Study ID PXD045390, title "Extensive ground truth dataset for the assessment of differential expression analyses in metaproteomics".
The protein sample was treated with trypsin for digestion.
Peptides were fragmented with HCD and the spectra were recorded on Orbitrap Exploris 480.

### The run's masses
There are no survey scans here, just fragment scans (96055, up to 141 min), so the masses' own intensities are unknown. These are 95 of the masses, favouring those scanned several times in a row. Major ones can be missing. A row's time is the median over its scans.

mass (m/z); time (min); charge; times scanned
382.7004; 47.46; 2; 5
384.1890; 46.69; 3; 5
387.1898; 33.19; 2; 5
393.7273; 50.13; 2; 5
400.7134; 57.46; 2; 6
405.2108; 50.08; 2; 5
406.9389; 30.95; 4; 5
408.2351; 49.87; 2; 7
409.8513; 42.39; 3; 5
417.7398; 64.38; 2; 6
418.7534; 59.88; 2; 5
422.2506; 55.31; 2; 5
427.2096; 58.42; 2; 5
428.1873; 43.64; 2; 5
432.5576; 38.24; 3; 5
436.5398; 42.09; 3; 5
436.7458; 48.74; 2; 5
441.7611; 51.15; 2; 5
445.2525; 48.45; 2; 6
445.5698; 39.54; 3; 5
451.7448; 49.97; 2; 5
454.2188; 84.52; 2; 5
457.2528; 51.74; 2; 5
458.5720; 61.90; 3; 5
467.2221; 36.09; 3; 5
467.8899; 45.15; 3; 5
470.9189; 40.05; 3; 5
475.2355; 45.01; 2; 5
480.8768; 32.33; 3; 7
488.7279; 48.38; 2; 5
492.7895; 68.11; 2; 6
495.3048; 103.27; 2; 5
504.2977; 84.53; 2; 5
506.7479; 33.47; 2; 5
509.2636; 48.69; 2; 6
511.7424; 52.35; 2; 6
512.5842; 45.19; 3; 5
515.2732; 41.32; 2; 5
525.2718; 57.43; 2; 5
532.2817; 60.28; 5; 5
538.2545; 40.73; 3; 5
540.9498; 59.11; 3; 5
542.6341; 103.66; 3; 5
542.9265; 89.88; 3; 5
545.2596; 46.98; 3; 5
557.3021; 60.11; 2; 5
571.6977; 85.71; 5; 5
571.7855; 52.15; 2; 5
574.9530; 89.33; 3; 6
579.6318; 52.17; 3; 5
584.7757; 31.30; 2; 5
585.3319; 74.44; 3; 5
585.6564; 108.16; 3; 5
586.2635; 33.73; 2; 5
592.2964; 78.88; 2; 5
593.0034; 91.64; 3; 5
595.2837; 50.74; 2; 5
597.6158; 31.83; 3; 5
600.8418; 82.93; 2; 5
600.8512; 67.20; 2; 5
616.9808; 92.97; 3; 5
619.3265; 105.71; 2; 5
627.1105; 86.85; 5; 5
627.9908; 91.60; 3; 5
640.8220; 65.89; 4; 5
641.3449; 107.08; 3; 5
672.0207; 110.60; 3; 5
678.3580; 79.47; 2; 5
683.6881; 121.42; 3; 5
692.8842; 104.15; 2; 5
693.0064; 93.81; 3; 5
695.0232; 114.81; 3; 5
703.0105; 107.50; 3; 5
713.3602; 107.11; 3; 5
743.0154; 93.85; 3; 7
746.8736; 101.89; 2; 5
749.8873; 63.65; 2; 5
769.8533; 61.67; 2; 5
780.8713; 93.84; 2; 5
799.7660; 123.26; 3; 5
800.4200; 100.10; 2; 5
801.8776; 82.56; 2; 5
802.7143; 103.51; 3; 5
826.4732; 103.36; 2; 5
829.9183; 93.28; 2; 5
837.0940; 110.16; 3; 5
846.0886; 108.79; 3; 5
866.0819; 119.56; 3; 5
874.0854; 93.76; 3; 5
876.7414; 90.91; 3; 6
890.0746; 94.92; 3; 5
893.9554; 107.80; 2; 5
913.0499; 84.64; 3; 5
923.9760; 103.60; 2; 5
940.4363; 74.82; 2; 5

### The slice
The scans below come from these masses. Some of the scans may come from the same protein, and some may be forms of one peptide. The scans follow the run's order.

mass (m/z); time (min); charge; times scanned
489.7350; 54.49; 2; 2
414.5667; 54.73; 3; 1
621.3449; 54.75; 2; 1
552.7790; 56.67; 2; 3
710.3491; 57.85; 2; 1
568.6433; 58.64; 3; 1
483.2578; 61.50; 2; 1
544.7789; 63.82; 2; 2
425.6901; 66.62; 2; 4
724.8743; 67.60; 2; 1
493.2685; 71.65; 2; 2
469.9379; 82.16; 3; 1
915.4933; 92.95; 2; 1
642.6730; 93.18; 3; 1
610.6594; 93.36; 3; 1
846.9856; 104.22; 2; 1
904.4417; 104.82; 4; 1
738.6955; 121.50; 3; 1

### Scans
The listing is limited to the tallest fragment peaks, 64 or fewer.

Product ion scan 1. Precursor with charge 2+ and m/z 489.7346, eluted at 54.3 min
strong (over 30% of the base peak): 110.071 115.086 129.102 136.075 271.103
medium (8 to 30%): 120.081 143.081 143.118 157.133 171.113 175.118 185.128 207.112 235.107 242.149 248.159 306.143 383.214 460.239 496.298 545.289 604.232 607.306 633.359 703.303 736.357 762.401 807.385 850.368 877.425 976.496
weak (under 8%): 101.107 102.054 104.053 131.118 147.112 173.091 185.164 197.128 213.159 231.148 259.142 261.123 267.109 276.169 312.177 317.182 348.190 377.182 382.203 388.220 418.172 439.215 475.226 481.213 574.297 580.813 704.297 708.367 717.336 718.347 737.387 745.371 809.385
Hits:
1) KFVDAFHD (0.90)
Interpreted peaks: 271.103 y2 | 418.172 y3 | 604.232 y5 | 703.303 y6 | 850.368 y7 | 276.169 b2 | 708.367 b6 | 259.142 b2-NH3 | 101.107 a1 | 110.071 Imm-H | 120.081 Imm-F
Likely interfering peptide: VAAEFPDTK, charge 2, m/z 489.25; its peaks: 147.112 y1 | 171.113 b2 | 242.149 b3 | 248.159 y2 | 460.239 y4 | 607.306 y5 | 807.385 y7

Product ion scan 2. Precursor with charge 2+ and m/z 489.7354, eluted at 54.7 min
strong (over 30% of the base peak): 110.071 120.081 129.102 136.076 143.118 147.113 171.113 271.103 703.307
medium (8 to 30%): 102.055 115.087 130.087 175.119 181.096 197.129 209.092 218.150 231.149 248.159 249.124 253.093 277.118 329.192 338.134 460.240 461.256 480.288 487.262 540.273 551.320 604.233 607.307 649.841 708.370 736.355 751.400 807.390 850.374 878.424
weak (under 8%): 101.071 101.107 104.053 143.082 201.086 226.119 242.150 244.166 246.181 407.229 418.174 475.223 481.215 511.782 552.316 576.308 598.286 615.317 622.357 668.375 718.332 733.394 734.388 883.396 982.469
The same precursor as scan 1 and at about the same time. Shared peaks include scan 1's b6, y2, y3, y5, y6 and y7.
Hits:
1) KFVDAFHD (0.99)
Interpreted peaks: 271.103 y2 | 418.174 y3 | 604.233 y5 | 703.307 y6 | 850.374 y7 | 708.370 b6 | 253.093 y2-H2O | 101.107 a1 | 110.071 Imm-H | 120.081 Imm-F

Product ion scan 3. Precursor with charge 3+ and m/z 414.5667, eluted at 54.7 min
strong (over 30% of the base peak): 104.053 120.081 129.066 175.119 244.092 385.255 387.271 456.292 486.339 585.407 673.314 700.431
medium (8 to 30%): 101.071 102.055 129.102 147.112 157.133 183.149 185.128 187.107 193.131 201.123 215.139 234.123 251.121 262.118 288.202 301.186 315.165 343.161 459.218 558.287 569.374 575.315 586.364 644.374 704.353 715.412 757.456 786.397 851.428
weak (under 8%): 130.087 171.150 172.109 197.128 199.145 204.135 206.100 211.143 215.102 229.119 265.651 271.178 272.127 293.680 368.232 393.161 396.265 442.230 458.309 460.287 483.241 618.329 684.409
Hits:
1) AGKSDVDLAPLR (0.99)
Interpreted peaks: 175.119 y1 | 288.202 y2 | 385.255 y3 | 193.131 y3(2+) | 456.292 y4 | 569.374 y5 | 684.409 y6 | 129.066 b2 | 459.218 b5 | 558.287 b6 | 673.314 b7 | 786.397 b8 | 271.178 y2-NH3 | 368.232 y3-NH3 | 120.081 b3-H2O(2+) | 101.071 a2
Likely interfering peptide: AGDVVVIR, charge 2, m/z 414.75; its peaks: 244.092 b3 | 343.161 b4 | 387.271 y3 | 442.230 b5 | 486.339 y4 | 585.407 y5 | 700.431 y6 | 757.456 y7

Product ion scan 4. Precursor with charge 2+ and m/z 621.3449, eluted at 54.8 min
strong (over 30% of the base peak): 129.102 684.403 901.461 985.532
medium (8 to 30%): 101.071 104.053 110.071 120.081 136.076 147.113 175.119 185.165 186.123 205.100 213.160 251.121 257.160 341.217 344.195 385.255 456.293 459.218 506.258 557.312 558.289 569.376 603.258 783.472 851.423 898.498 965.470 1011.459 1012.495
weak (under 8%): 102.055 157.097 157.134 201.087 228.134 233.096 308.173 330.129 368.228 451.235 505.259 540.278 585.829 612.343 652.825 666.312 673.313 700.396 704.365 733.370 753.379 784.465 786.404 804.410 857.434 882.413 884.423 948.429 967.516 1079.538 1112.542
Same neutral mass as scan 3, in a different charge state and at about the same time. Recurring here: that scan's b6, b7, b8, y1, y3, y4, y5 and y6.
Hits:
1) AGKSDVDLAPLR (0.99)
Interpreted peaks: 175.119 y1 | 385.255 y3 | 456.293 y4 | 569.376 y5 | 684.403 y6 | 783.472 y7 | 898.498 y8 | 985.532 y9 | 557.312 y10(2+) | 585.829 y11(2+) | 257.160 b3 | 344.195 b4 | 459.218 b5 | 558.289 b6 | 673.313 b7 | 786.404 b8 | 857.434 b9 | 368.228 y3-NH3 | 967.516 y9-H2O | 540.278 b6-H2O | 101.071 a2 | 612.343 precursor-H2O(2+) | 186.123 int GK | 330.129 int DVD

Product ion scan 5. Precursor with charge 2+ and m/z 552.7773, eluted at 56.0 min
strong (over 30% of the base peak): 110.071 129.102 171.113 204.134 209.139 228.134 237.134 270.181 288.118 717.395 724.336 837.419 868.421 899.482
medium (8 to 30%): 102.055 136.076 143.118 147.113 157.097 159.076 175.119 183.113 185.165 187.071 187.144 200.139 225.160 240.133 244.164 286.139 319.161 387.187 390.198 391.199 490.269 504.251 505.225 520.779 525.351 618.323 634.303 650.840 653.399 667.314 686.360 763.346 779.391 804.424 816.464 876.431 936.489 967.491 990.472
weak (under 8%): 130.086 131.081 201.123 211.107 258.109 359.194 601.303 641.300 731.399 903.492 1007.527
Hits:
1) HVADAFM(ox)LGK (0.99)
Interpreted peaks: 147.113 y1 | 204.134 y2 | 868.421 y8 | 967.491 y9 | 237.134 b2 | 641.300 b6 | 129.102 y1-H2O | 130.086 y1-NH3 | 804.424 y8-CH4SO | 903.492 y9-CH4SO | 724.336 b7-CH4SO | 837.419 b8-CH4SO | 209.139 a2 | 520.779 precursor-CH4SO(2+) | 258.109 int ADA | 286.139 int VAD | 110.071 Imm-H
Likely interfering peptide: TGEVVQVM(ox)PK, charge 2, m/z 552.29; its peaks: 159.076 b2 | 244.164 y2 | 288.118 b3 | 387.187 b4 | 391.199 y3 | 490.269 y4 | 618.323 y5 | 717.395 y6 | 816.464 y7

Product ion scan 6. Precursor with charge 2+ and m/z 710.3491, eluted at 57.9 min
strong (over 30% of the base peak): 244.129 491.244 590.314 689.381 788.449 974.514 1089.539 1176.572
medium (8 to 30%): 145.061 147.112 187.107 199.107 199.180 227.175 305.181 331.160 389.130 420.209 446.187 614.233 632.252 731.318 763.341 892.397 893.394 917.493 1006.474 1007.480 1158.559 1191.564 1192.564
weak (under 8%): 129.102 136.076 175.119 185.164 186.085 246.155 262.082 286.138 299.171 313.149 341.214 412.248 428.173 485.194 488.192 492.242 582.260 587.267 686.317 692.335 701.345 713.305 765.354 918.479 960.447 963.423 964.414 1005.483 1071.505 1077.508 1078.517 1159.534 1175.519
Hits:
1) SGVSDGEVVVADGTK (0.99)
Interpreted peaks: 147.112 y1 | 305.181 y3 | 420.209 y4 | 491.244 y5 | 590.314 y6 | 689.381 y7 | 788.449 y8 | 917.493 y9 | 974.514 y10 | 1089.539 y11 | 1176.572 y12 | 145.061 b2 | 244.129 b3 | 331.160 b4 | 446.187 b5 | 632.252 b7 | 731.318 b8 | 129.102 y1-H2O | 1158.559 y12-H2O | 313.149 b4-H2O | 428.173 b5-H2O | 485.194 b6-H2O | 713.305 b8-H2O | 701.345 precursor-H2O(2+) | 187.107 int VS | 286.138 int GEV | 389.130 int SDGE

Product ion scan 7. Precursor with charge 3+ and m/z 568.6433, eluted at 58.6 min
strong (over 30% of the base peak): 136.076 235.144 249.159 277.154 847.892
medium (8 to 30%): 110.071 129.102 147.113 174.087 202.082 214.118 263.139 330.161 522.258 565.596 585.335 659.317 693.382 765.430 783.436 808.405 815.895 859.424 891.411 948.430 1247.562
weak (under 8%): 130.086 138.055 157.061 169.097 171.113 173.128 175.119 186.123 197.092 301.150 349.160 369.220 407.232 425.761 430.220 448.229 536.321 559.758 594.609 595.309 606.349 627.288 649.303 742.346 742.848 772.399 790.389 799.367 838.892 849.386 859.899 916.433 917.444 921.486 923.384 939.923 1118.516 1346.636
Hits:
1) VREISPTIDSSTGTIK (0.90)
Interpreted peaks: 147.113 y1 | 606.349 y6 | 693.382 y7 | 808.405 y8 | 921.486 y9 | 585.335 b5 | 783.436 b7 | 129.102 y1-H2O | 130.086 y1-NH3 | 790.389 y8-H2O | 765.430 b7-H2O
Likely interfering peptide: IYVNSPGGHVESGDSIHDM(ox)IK, charge 4, m/z 568.52; its peaks: 277.154 b2 | 407.232 y3 | 522.258 y4 | 659.317 y5 | 772.399 y6 | 1118.516 y10 | 1247.562 y11

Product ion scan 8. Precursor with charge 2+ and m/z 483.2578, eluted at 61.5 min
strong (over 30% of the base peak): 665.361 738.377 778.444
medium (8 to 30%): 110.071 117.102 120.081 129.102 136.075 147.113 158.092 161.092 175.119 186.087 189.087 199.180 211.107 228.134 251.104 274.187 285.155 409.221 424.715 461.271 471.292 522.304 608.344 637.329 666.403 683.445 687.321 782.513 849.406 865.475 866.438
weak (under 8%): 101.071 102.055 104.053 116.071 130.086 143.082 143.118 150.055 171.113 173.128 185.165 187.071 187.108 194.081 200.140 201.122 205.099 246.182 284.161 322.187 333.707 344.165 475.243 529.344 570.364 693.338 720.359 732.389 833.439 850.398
Hits:
1) VQTDLSFR (0.99)
Interpreted peaks: 175.119 y1 | 322.187 y2 | 409.221 y3 | 522.304 y4 | 637.329 y5 | 738.377 y6 | 866.438 y7 | 228.134 b2 | 158.092 y1-NH3 | 720.359 y6-H2O | 849.406 y7-NH3 | 424.715 y7-H2O(2+) | 211.107 b2-NH3 | 200.140 a2 | 101.071 Imm-Q | 120.081 Imm-F
Likely interfering peptide: TSIGFGASVK, charge 2, m/z 483.77; its peaks: 147.113 y1 | 189.087 b2 | 246.182 y2 | 461.271 y5 | 608.344 y6 | 665.361 y7 | 778.444 y8 | 865.475 y9

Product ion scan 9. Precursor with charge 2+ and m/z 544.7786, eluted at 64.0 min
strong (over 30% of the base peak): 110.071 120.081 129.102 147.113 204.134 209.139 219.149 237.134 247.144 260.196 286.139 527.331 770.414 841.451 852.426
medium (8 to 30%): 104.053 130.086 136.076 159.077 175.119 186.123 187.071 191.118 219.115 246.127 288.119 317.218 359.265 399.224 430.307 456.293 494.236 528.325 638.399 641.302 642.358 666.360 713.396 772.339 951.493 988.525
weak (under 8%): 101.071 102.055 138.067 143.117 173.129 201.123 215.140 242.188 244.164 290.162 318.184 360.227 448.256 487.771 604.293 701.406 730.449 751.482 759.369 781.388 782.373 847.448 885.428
Compared with scan 5, this peptide measures about 16.00 Da lighter. Shared peaks include that scan's b2, b6, y1 and y2. Shifted by that mass: that scan's y8 to 852.426, y9 to 951.493.
Hits:
1) HVADAFMLGK (0.99)
Interpreted peaks: 147.113 y1 | 204.134 y2 | 317.218 y3 | 448.256 y4 | 666.360 y6 | 781.388 y7 | 852.426 y8 | 951.493 y9 | 237.134 b2 | 494.236 b5 | 641.302 b6 | 772.339 b7 | 885.428 b8 | 129.102 y1-H2O | 130.086 y1-NH3 | 186.123 y2-H2O | 290.162 b3-H2O | 209.139 a2 | 159.077 int AD-CO | 187.071 int AD | 286.139 int VAD | 104.053 Imm-M | 110.071 Imm-H | 120.081 Imm-F
Likely interfering peptide: VFAGADAPIAR, charge 2, m/z 544.30; its peaks: 175.119 y1 | 247.144 b2 | 456.293 y4 | 527.331 y5 | 642.358 y6 | 713.396 y7 | 770.414 y8 | 841.451 y9 | 988.525 y10

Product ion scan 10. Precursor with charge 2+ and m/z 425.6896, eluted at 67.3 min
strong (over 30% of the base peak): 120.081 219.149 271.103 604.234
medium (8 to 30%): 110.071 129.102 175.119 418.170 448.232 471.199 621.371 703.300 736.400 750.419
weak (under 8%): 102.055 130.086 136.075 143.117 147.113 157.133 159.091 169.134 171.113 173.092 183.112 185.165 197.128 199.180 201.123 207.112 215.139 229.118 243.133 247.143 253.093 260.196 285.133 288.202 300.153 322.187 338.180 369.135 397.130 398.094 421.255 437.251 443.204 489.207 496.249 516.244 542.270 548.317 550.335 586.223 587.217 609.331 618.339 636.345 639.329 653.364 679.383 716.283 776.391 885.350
Against scan 1, the neutral mass is about 128.09 Da lighter. Shared peaks include scan 1's y2, y3, y5 and y6.
Hits:
1) FVDAFHD (0.99)
Interpreted peaks: 271.103 y2 | 418.170 y3 | 489.207 y4 | 604.234 y5 | 703.300 y6 | 247.143 b2 | 253.093 y2-H2O | 471.199 y4-H2O | 586.223 y5-H2O | 219.149 a2 | 285.133 int FH | 110.071 Imm-H | 120.081 Imm-F

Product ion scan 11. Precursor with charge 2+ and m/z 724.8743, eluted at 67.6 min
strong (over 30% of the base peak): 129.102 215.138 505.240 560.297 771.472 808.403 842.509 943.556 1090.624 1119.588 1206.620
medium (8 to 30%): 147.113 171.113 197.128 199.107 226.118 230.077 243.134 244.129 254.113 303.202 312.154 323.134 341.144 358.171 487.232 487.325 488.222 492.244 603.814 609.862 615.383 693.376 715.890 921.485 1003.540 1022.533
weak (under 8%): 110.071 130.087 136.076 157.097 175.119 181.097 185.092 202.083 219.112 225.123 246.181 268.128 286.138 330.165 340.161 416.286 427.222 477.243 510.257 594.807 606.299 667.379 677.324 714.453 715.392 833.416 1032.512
Compared with scan 7, the neutral mass is about 255.17 Da lighter. Recurring here: scan 7's y1, y7, y8 and y9. Shifted by that mass: that scan's b5 to 330.165 (b3 here).
Hits:
1) EISPTIDSSTGTIK (0.99)
Interpreted peaks: 147.113 y1 | 693.376 y7 | 808.403 y8 | 921.485 y9 | 1022.533 y10 | 1119.588 y11 | 560.297 y11(2+) | 1206.620 y12 | 603.814 y12(2+) | 243.134 b2 | 330.165 b3 | 427.222 b4 | 129.102 y1-H2O | 130.087 y1-NH3 | 594.807 y12-H2O(2+) | 225.123 b2-H2O | 312.154 b3-H2O | 510.257 b5-H2O | 215.138 a2 | 268.128 int SPT-H2O | 286.138 int SPT
Likely interfering peptide: NDKFTAGVQALGVK, charge 2, m/z 724.40; its peaks: 230.077 b2 | 246.181 y2 | 303.202 y3 | 358.171 b3 | 416.286 y4 | 487.325 y5 | 505.240 b4 | 615.383 y6 | 677.324 b6 | 714.453 y7 | 771.472 y8 | 833.416 b8 | 842.509 y9 | 943.556 y10 | 1032.512 b10 | 1090.624 y11

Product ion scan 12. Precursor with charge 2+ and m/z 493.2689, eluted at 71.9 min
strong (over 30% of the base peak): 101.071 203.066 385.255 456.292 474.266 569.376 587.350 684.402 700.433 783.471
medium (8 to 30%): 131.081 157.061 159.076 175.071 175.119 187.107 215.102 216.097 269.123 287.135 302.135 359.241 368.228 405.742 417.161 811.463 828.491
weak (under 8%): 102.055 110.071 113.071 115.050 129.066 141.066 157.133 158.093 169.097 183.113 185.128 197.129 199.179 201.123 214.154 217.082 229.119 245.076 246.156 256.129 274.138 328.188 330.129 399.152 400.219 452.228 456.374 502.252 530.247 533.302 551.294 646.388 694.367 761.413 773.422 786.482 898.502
Relative to scan 4, this peptide measures about 256.15 Da lighter. The peaks in common include that scan's y1, y3, y4, y5, y6, y7 and y8. Shifted by that mass: scan 4's b5 to 203.066 (b2 here), b6 to 302.135 (b3 here), b7 to 417.161 (b4 here), b8 to 530.247 (b5 here).
Hits:
1) SDVDLAPLR (0.99)
Interpreted peaks: 175.119 y1 | 385.255 y3 | 456.292 y4 | 569.376 y5 | 684.402 y6 | 783.471 y7 | 898.502 y8 | 203.066 b2 | 302.135 b3 | 417.161 b4 | 530.247 b5 | 158.093 y1-NH3 | 368.228 y3-NH3 | 399.152 b4-H2O | 175.071 a2 | 274.138 a3 | 502.252 a5 | 157.133 int LA-CO | 169.097 int AP | 185.128 int LA | 187.107 int DV-CO | 201.123 int DL-CO | 215.102 int DV | 229.119 int DL | 328.188 int VDL | 330.129 int DVD
Likely interfering peptide: ASQLIDLAR, charge 2, m/z 493.79; its peaks: 159.076 b2 | 246.156 y2 | 287.135 b3 | 359.241 y3 | 400.219 b4 | 474.266 y4 | 587.350 y5 | 700.433 y6 | 828.491 y7

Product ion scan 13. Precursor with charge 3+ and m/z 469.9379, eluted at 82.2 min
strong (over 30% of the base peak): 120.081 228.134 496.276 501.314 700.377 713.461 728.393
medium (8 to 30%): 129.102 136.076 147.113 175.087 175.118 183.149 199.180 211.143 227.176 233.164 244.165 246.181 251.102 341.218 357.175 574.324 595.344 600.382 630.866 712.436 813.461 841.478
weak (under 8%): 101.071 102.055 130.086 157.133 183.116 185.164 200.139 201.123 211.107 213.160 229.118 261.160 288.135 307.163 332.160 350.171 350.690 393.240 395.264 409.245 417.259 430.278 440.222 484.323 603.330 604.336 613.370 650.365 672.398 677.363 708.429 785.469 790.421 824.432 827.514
Hits:
1) FLRPGEIVSYVK (0.99)
Interpreted peaks: 147.113 y1 | 246.181 y2 | 409.245 y3 | 496.276 y4 | 595.344 y5 | 708.429 y6 | 574.324 y10(2+) | 630.866 y11(2+) | 261.160 b2 | 417.259 b3 | 700.377 b6 | 350.690 b6(2+) | 813.461 b7 | 129.102 y1-H2O | 130.086 y1-NH3 | 233.164 a2 | 785.469 a7 | 185.164 int IV-CO | 213.160 int IV | 251.102 int SY | 332.160 int VSY-H2O | 350.171 int VSY | 440.222 int RPGE | 102.055 Imm-E | 120.081 Imm-F | 136.076 Imm-Y
Likely interfering peptide: LNLVAAAIR, charge 2, m/z 470.80; its peaks: 175.118 y1 | 228.134 b2 | 341.218 b3 | 430.278 y4 | 501.314 y5 | 600.382 y6 | 713.461 y7 | 827.514 y8

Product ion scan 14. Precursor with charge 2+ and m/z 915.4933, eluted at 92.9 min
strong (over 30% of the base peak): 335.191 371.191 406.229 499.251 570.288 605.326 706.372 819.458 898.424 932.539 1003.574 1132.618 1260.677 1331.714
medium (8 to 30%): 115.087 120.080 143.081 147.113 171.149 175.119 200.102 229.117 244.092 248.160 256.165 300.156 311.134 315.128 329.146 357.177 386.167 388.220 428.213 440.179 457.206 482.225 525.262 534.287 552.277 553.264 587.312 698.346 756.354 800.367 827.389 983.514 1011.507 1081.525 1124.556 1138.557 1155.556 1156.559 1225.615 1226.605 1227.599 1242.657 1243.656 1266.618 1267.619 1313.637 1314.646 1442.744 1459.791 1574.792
Hits:
1) AALDQAQEALLTAQASTK (0.90)
Interpreted peaks: 147.113 y1 | 248.160 y2 | 335.191 y3 | 406.229 y4 | 534.287 y5 | 605.326 y6 | 706.372 y7 | 819.458 y8 | 932.539 y9 | 1003.574 y10 | 1132.618 y11 | 1260.677 y12 | 1331.714 y13 | 1574.792 y15 | 143.081 b2 | 256.165 b3 | 371.191 b4 | 499.251 b5 | 570.288 b6 | 698.346 b7 | 827.389 b8 | 898.424 b9 | 1011.507 b10 | 388.220 y4-H2O | 587.312 y6-H2O | 1242.657 y12-H2O | 1243.656 y12-NH3 | 1442.744 y14-NH3 | 482.225 b5-NH3 | 552.277 b6-H2O | 553.264 b6-NH3 | 115.087 a2 | 983.514 a10 | 200.102 int QA | 229.117 int LD | 244.092 int DQ | 300.156 int ALD | 311.134 int AQE-H2O | 315.128 int DQA | 329.146 int AQE | 357.177 int LDQ | 428.213 int ALDQ | 457.206 int QAQE

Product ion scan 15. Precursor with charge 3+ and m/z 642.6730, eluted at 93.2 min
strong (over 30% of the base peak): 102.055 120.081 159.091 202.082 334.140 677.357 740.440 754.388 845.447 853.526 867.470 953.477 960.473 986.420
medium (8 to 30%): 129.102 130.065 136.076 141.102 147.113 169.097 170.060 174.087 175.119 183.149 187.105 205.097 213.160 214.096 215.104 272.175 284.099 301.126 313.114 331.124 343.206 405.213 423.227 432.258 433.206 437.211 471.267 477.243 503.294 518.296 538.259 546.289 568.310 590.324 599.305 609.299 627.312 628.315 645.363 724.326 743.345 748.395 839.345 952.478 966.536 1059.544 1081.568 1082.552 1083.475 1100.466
Hits:
1) DGKPAVWIVDPASSAVSAR (0.99)
Interpreted peaks: 175.119 y1 | 432.258 y4 | 503.294 y5 | 590.324 y6 | 677.357 y7 | 748.395 y8 | 845.447 y9 | 423.227 y9(2+) | 960.473 y10 | 1059.544 y11 | 568.310 b6 | 754.388 b7 | 867.470 b8 | 966.536 b9 | 1081.568 b10 | 159.091 Imm-W
Likely interfering peptide: FGEVLVGIQPAR, charge 2, m/z 643.37; its peaks: 205.097 b2 | 334.140 b3 | 343.206 y3 | 433.206 b4 | 471.267 y4 | 546.289 b5 | 645.363 b6 | 740.440 y7 | 853.526 y8

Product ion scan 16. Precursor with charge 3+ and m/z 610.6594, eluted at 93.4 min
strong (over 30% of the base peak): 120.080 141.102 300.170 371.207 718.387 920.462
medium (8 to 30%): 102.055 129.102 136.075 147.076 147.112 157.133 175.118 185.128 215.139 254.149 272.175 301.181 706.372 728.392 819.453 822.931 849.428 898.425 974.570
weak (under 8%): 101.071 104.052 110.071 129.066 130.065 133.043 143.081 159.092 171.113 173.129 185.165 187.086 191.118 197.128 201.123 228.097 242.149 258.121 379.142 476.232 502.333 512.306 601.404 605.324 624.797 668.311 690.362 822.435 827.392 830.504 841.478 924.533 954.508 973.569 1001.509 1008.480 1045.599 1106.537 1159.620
The same neutral mass as scan 14, at another charge and at about the same time. Recurring here: that scan's b2, b8, b9, y1, y6, y7 and y8.
Hits:
1) AALDQAQEALLTAQASTK (0.90)
Interpreted peaks: 147.112 y1 | 605.324 y6 | 706.372 y7 | 819.453 y8 | 143.081 b2 | 827.392 b8 | 898.425 b9 | 129.102 y1-H2O | 159.092 y3-H2O(2+) | 101.071 Imm-Q | 102.055 Imm-E
Likely interfering peptide: ALLAYHGVELATIAEEK, charge 3, m/z 610.00; its peaks: 185.128 b2 | 476.232 y4 | 690.362 y6 | 954.508 b9 | 1159.620 y11

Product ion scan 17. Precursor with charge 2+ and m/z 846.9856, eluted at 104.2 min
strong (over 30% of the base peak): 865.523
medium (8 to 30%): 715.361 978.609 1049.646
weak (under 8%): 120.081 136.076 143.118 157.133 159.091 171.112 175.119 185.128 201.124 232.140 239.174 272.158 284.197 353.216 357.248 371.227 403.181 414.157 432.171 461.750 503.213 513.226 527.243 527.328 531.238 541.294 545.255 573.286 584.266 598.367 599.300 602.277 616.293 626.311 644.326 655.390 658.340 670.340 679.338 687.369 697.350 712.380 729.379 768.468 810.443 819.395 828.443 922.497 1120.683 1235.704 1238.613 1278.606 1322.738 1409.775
Hits:
1) VAISSDAAIPLGAPVVGR (0.99)
Interpreted peaks: 175.119 y1 | 232.140 y2 | 527.328 y5 | 598.367 y6 | 655.390 y7 | 768.468 y8 | 865.523 y9 | 978.609 y10 | 1049.646 y11 | 1120.683 y12 | 1235.704 y13 | 1322.738 y14 | 1409.775 y15 | 171.112 b2 | 284.197 b3 | 371.227 b4 | 573.286 b6 | 644.326 b7 | 715.361 b8 | 828.443 b9 | 353.216 b4-H2O | 626.311 b7-H2O | 697.350 b8-H2O | 143.118 a2 | 687.369 a8 | 157.133 int AI-CO | 185.128 int AI | 201.124 int IS | 272.158 int AIS | 403.181 int ISSD

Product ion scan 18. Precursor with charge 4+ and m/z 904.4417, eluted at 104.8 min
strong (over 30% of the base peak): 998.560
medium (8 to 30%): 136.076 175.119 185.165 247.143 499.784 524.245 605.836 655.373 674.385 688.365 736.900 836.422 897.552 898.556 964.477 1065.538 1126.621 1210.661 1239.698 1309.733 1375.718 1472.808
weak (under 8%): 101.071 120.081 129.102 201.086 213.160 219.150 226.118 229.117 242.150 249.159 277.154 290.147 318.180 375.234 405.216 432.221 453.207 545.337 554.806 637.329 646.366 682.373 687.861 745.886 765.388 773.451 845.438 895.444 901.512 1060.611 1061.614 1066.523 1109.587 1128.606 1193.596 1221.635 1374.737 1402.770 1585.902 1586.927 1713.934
Hits:
1) IDPEEQKAELDVAAANLQSAEAQQTQAQLAYDR (0.90)
Interpreted peaks: 175.119 y1 | 290.147 y2 | 453.207 y3 | 524.245 y4 | 637.329 y5 | 765.388 y6 | 836.422 y7 | 964.477 y8 | 1065.538 y9 | 1193.596 y10 | 229.117 b2 | 895.444 b17-H2O(2+) | 101.071 Imm-Q | 136.076 Imm-Y
Likely interfering peptide: VIGTGTVKPVEEVYIQPQVEGLSIR, charge 3, m/z 904.50; its peaks: 213.160 b2 | 375.234 y3 | 545.337 y5 | 674.385 y6 | 773.451 y7 | 901.512 y8 | 998.560 y9 | 1126.621 y10 | 1210.661 b12 | 1239.698 y11 | 1309.733 b13 | 1402.770 y12 | 1713.934 b16

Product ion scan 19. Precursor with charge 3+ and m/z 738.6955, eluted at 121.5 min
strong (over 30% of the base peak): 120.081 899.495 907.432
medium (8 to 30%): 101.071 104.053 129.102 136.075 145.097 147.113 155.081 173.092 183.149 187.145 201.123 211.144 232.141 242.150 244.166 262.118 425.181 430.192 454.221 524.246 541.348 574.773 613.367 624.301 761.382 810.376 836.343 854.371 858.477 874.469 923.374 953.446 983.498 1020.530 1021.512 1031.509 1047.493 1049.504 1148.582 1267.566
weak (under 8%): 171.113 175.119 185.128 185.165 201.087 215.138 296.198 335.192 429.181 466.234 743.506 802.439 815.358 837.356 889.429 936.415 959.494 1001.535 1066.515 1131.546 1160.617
Hits:
1) FNYVSQDVIQLPWSAMTSK (0.90)
Interpreted peaks: 147.113 y1 | 335.192 y3 | 466.234 y4 | 624.301 y6 | 810.376 y7 | 907.432 y8 | 454.221 y8(2+) | 1020.530 y9 | 1148.582 y10 | 262.118 b2 | 425.181 b3 | 524.246 b4 | 854.371 b7 | 953.446 b8 | 1066.515 b9 | 129.102 y1-H2O | 889.429 y8-H2O | 1131.546 y10-NH3 | 836.343 b7-H2O | 837.356 b7-NH3 | 936.415 b8-NH3 | 1049.504 b9-NH3 | 183.149 int LP-CO | 211.144 int LP | 242.150 int IQ | 430.192 int VSQD | 101.071 Imm-Q | 104.053 Imm-M | 120.081 Imm-F | 136.075 Imm-Y

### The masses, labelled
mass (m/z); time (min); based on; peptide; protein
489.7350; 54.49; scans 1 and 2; KFVDAFHD; GFO/IDH/MocA family oxidoreductase (Q1MIZ1)
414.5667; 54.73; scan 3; AGKSDVDLAPLR; GFO/IDH/MocA family oxidoreductase (Q1MIZ1)
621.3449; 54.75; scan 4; AGKSDVDLAPLR; GFO/IDH/MocA family oxidoreductase (Q1MIZ1)
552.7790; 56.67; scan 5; HVADAFM(ox)LGK; GFO/IDH/MocA family oxidoreductase (Q1MIZ1)
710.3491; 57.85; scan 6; SGVSDGEVVVADGTK; HlyD family secretion protein (Q1M3C0)
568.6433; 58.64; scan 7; VREISPTIDSSTGTIK; HlyD family secretion protein (Q1M3C0)
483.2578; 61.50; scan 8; VQTDLSFR; HlyD family secretion protein (Q1M3C0)
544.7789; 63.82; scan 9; HVADAFMLGK; GFO/IDH/MocA family oxidoreductase (Q1MIZ1)
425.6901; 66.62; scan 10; FVDAFHD; GFO/IDH/MocA family oxidoreductase (Q1MIZ1)
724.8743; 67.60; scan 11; EISPTIDSSTGTIK; HlyD family secretion protein (Q1M3C0)
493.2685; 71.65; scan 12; SDVDLAPLR; GFO/IDH/MocA family oxidoreductase (Q1MIZ1)
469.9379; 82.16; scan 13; FLRPGEIVSYVK; HlyD family secretion protein (Q1M3C0)
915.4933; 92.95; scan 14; AALDQAQEALLTAQASTK; HlyD family secretion protein (Q1M3C0)
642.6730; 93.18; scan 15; DGKPAVWIVDPASSAVSAR; HlyD family secretion protein (Q1M3C0)
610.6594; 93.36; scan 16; AALDQAQEALLTAQASTK; HlyD family secretion protein (Q1M3C0)
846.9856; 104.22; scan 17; VAISSDAAIPLGAPVVGR; HlyD family secretion protein (Q1M3C0)
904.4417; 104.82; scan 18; IDPEEQKAELDVAAANLQSAEAQQTQAQLAYDR; HlyD family secretion protein (Q1M3C0)
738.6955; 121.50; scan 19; FNYVSQDVIQLPWSAMTSK; HlyD family secretion protein (Q1M3C0)

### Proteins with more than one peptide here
- Scans 1, 2, 3, 4, 5, 9, 10 and 12: 5 peptides of GFO/IDH/MocA family oxidoreductase (RL1574, Q1MIZ1, Rhizobium johnstonii). These scans cover residues 278-299 and 301-308 of its 308 residues.
- Scans 6, 7, 8, 11, 13, 14, 15, 16, 17, 18 and 19: 10 peptides of HlyD family secretion protein (pRL120696, Q1M3C0, Rhizobium johnstonii). These scans cover residues 57-64, 89-121, 134-151, 238-253, 256-311 and 327-353 of its 357 residues.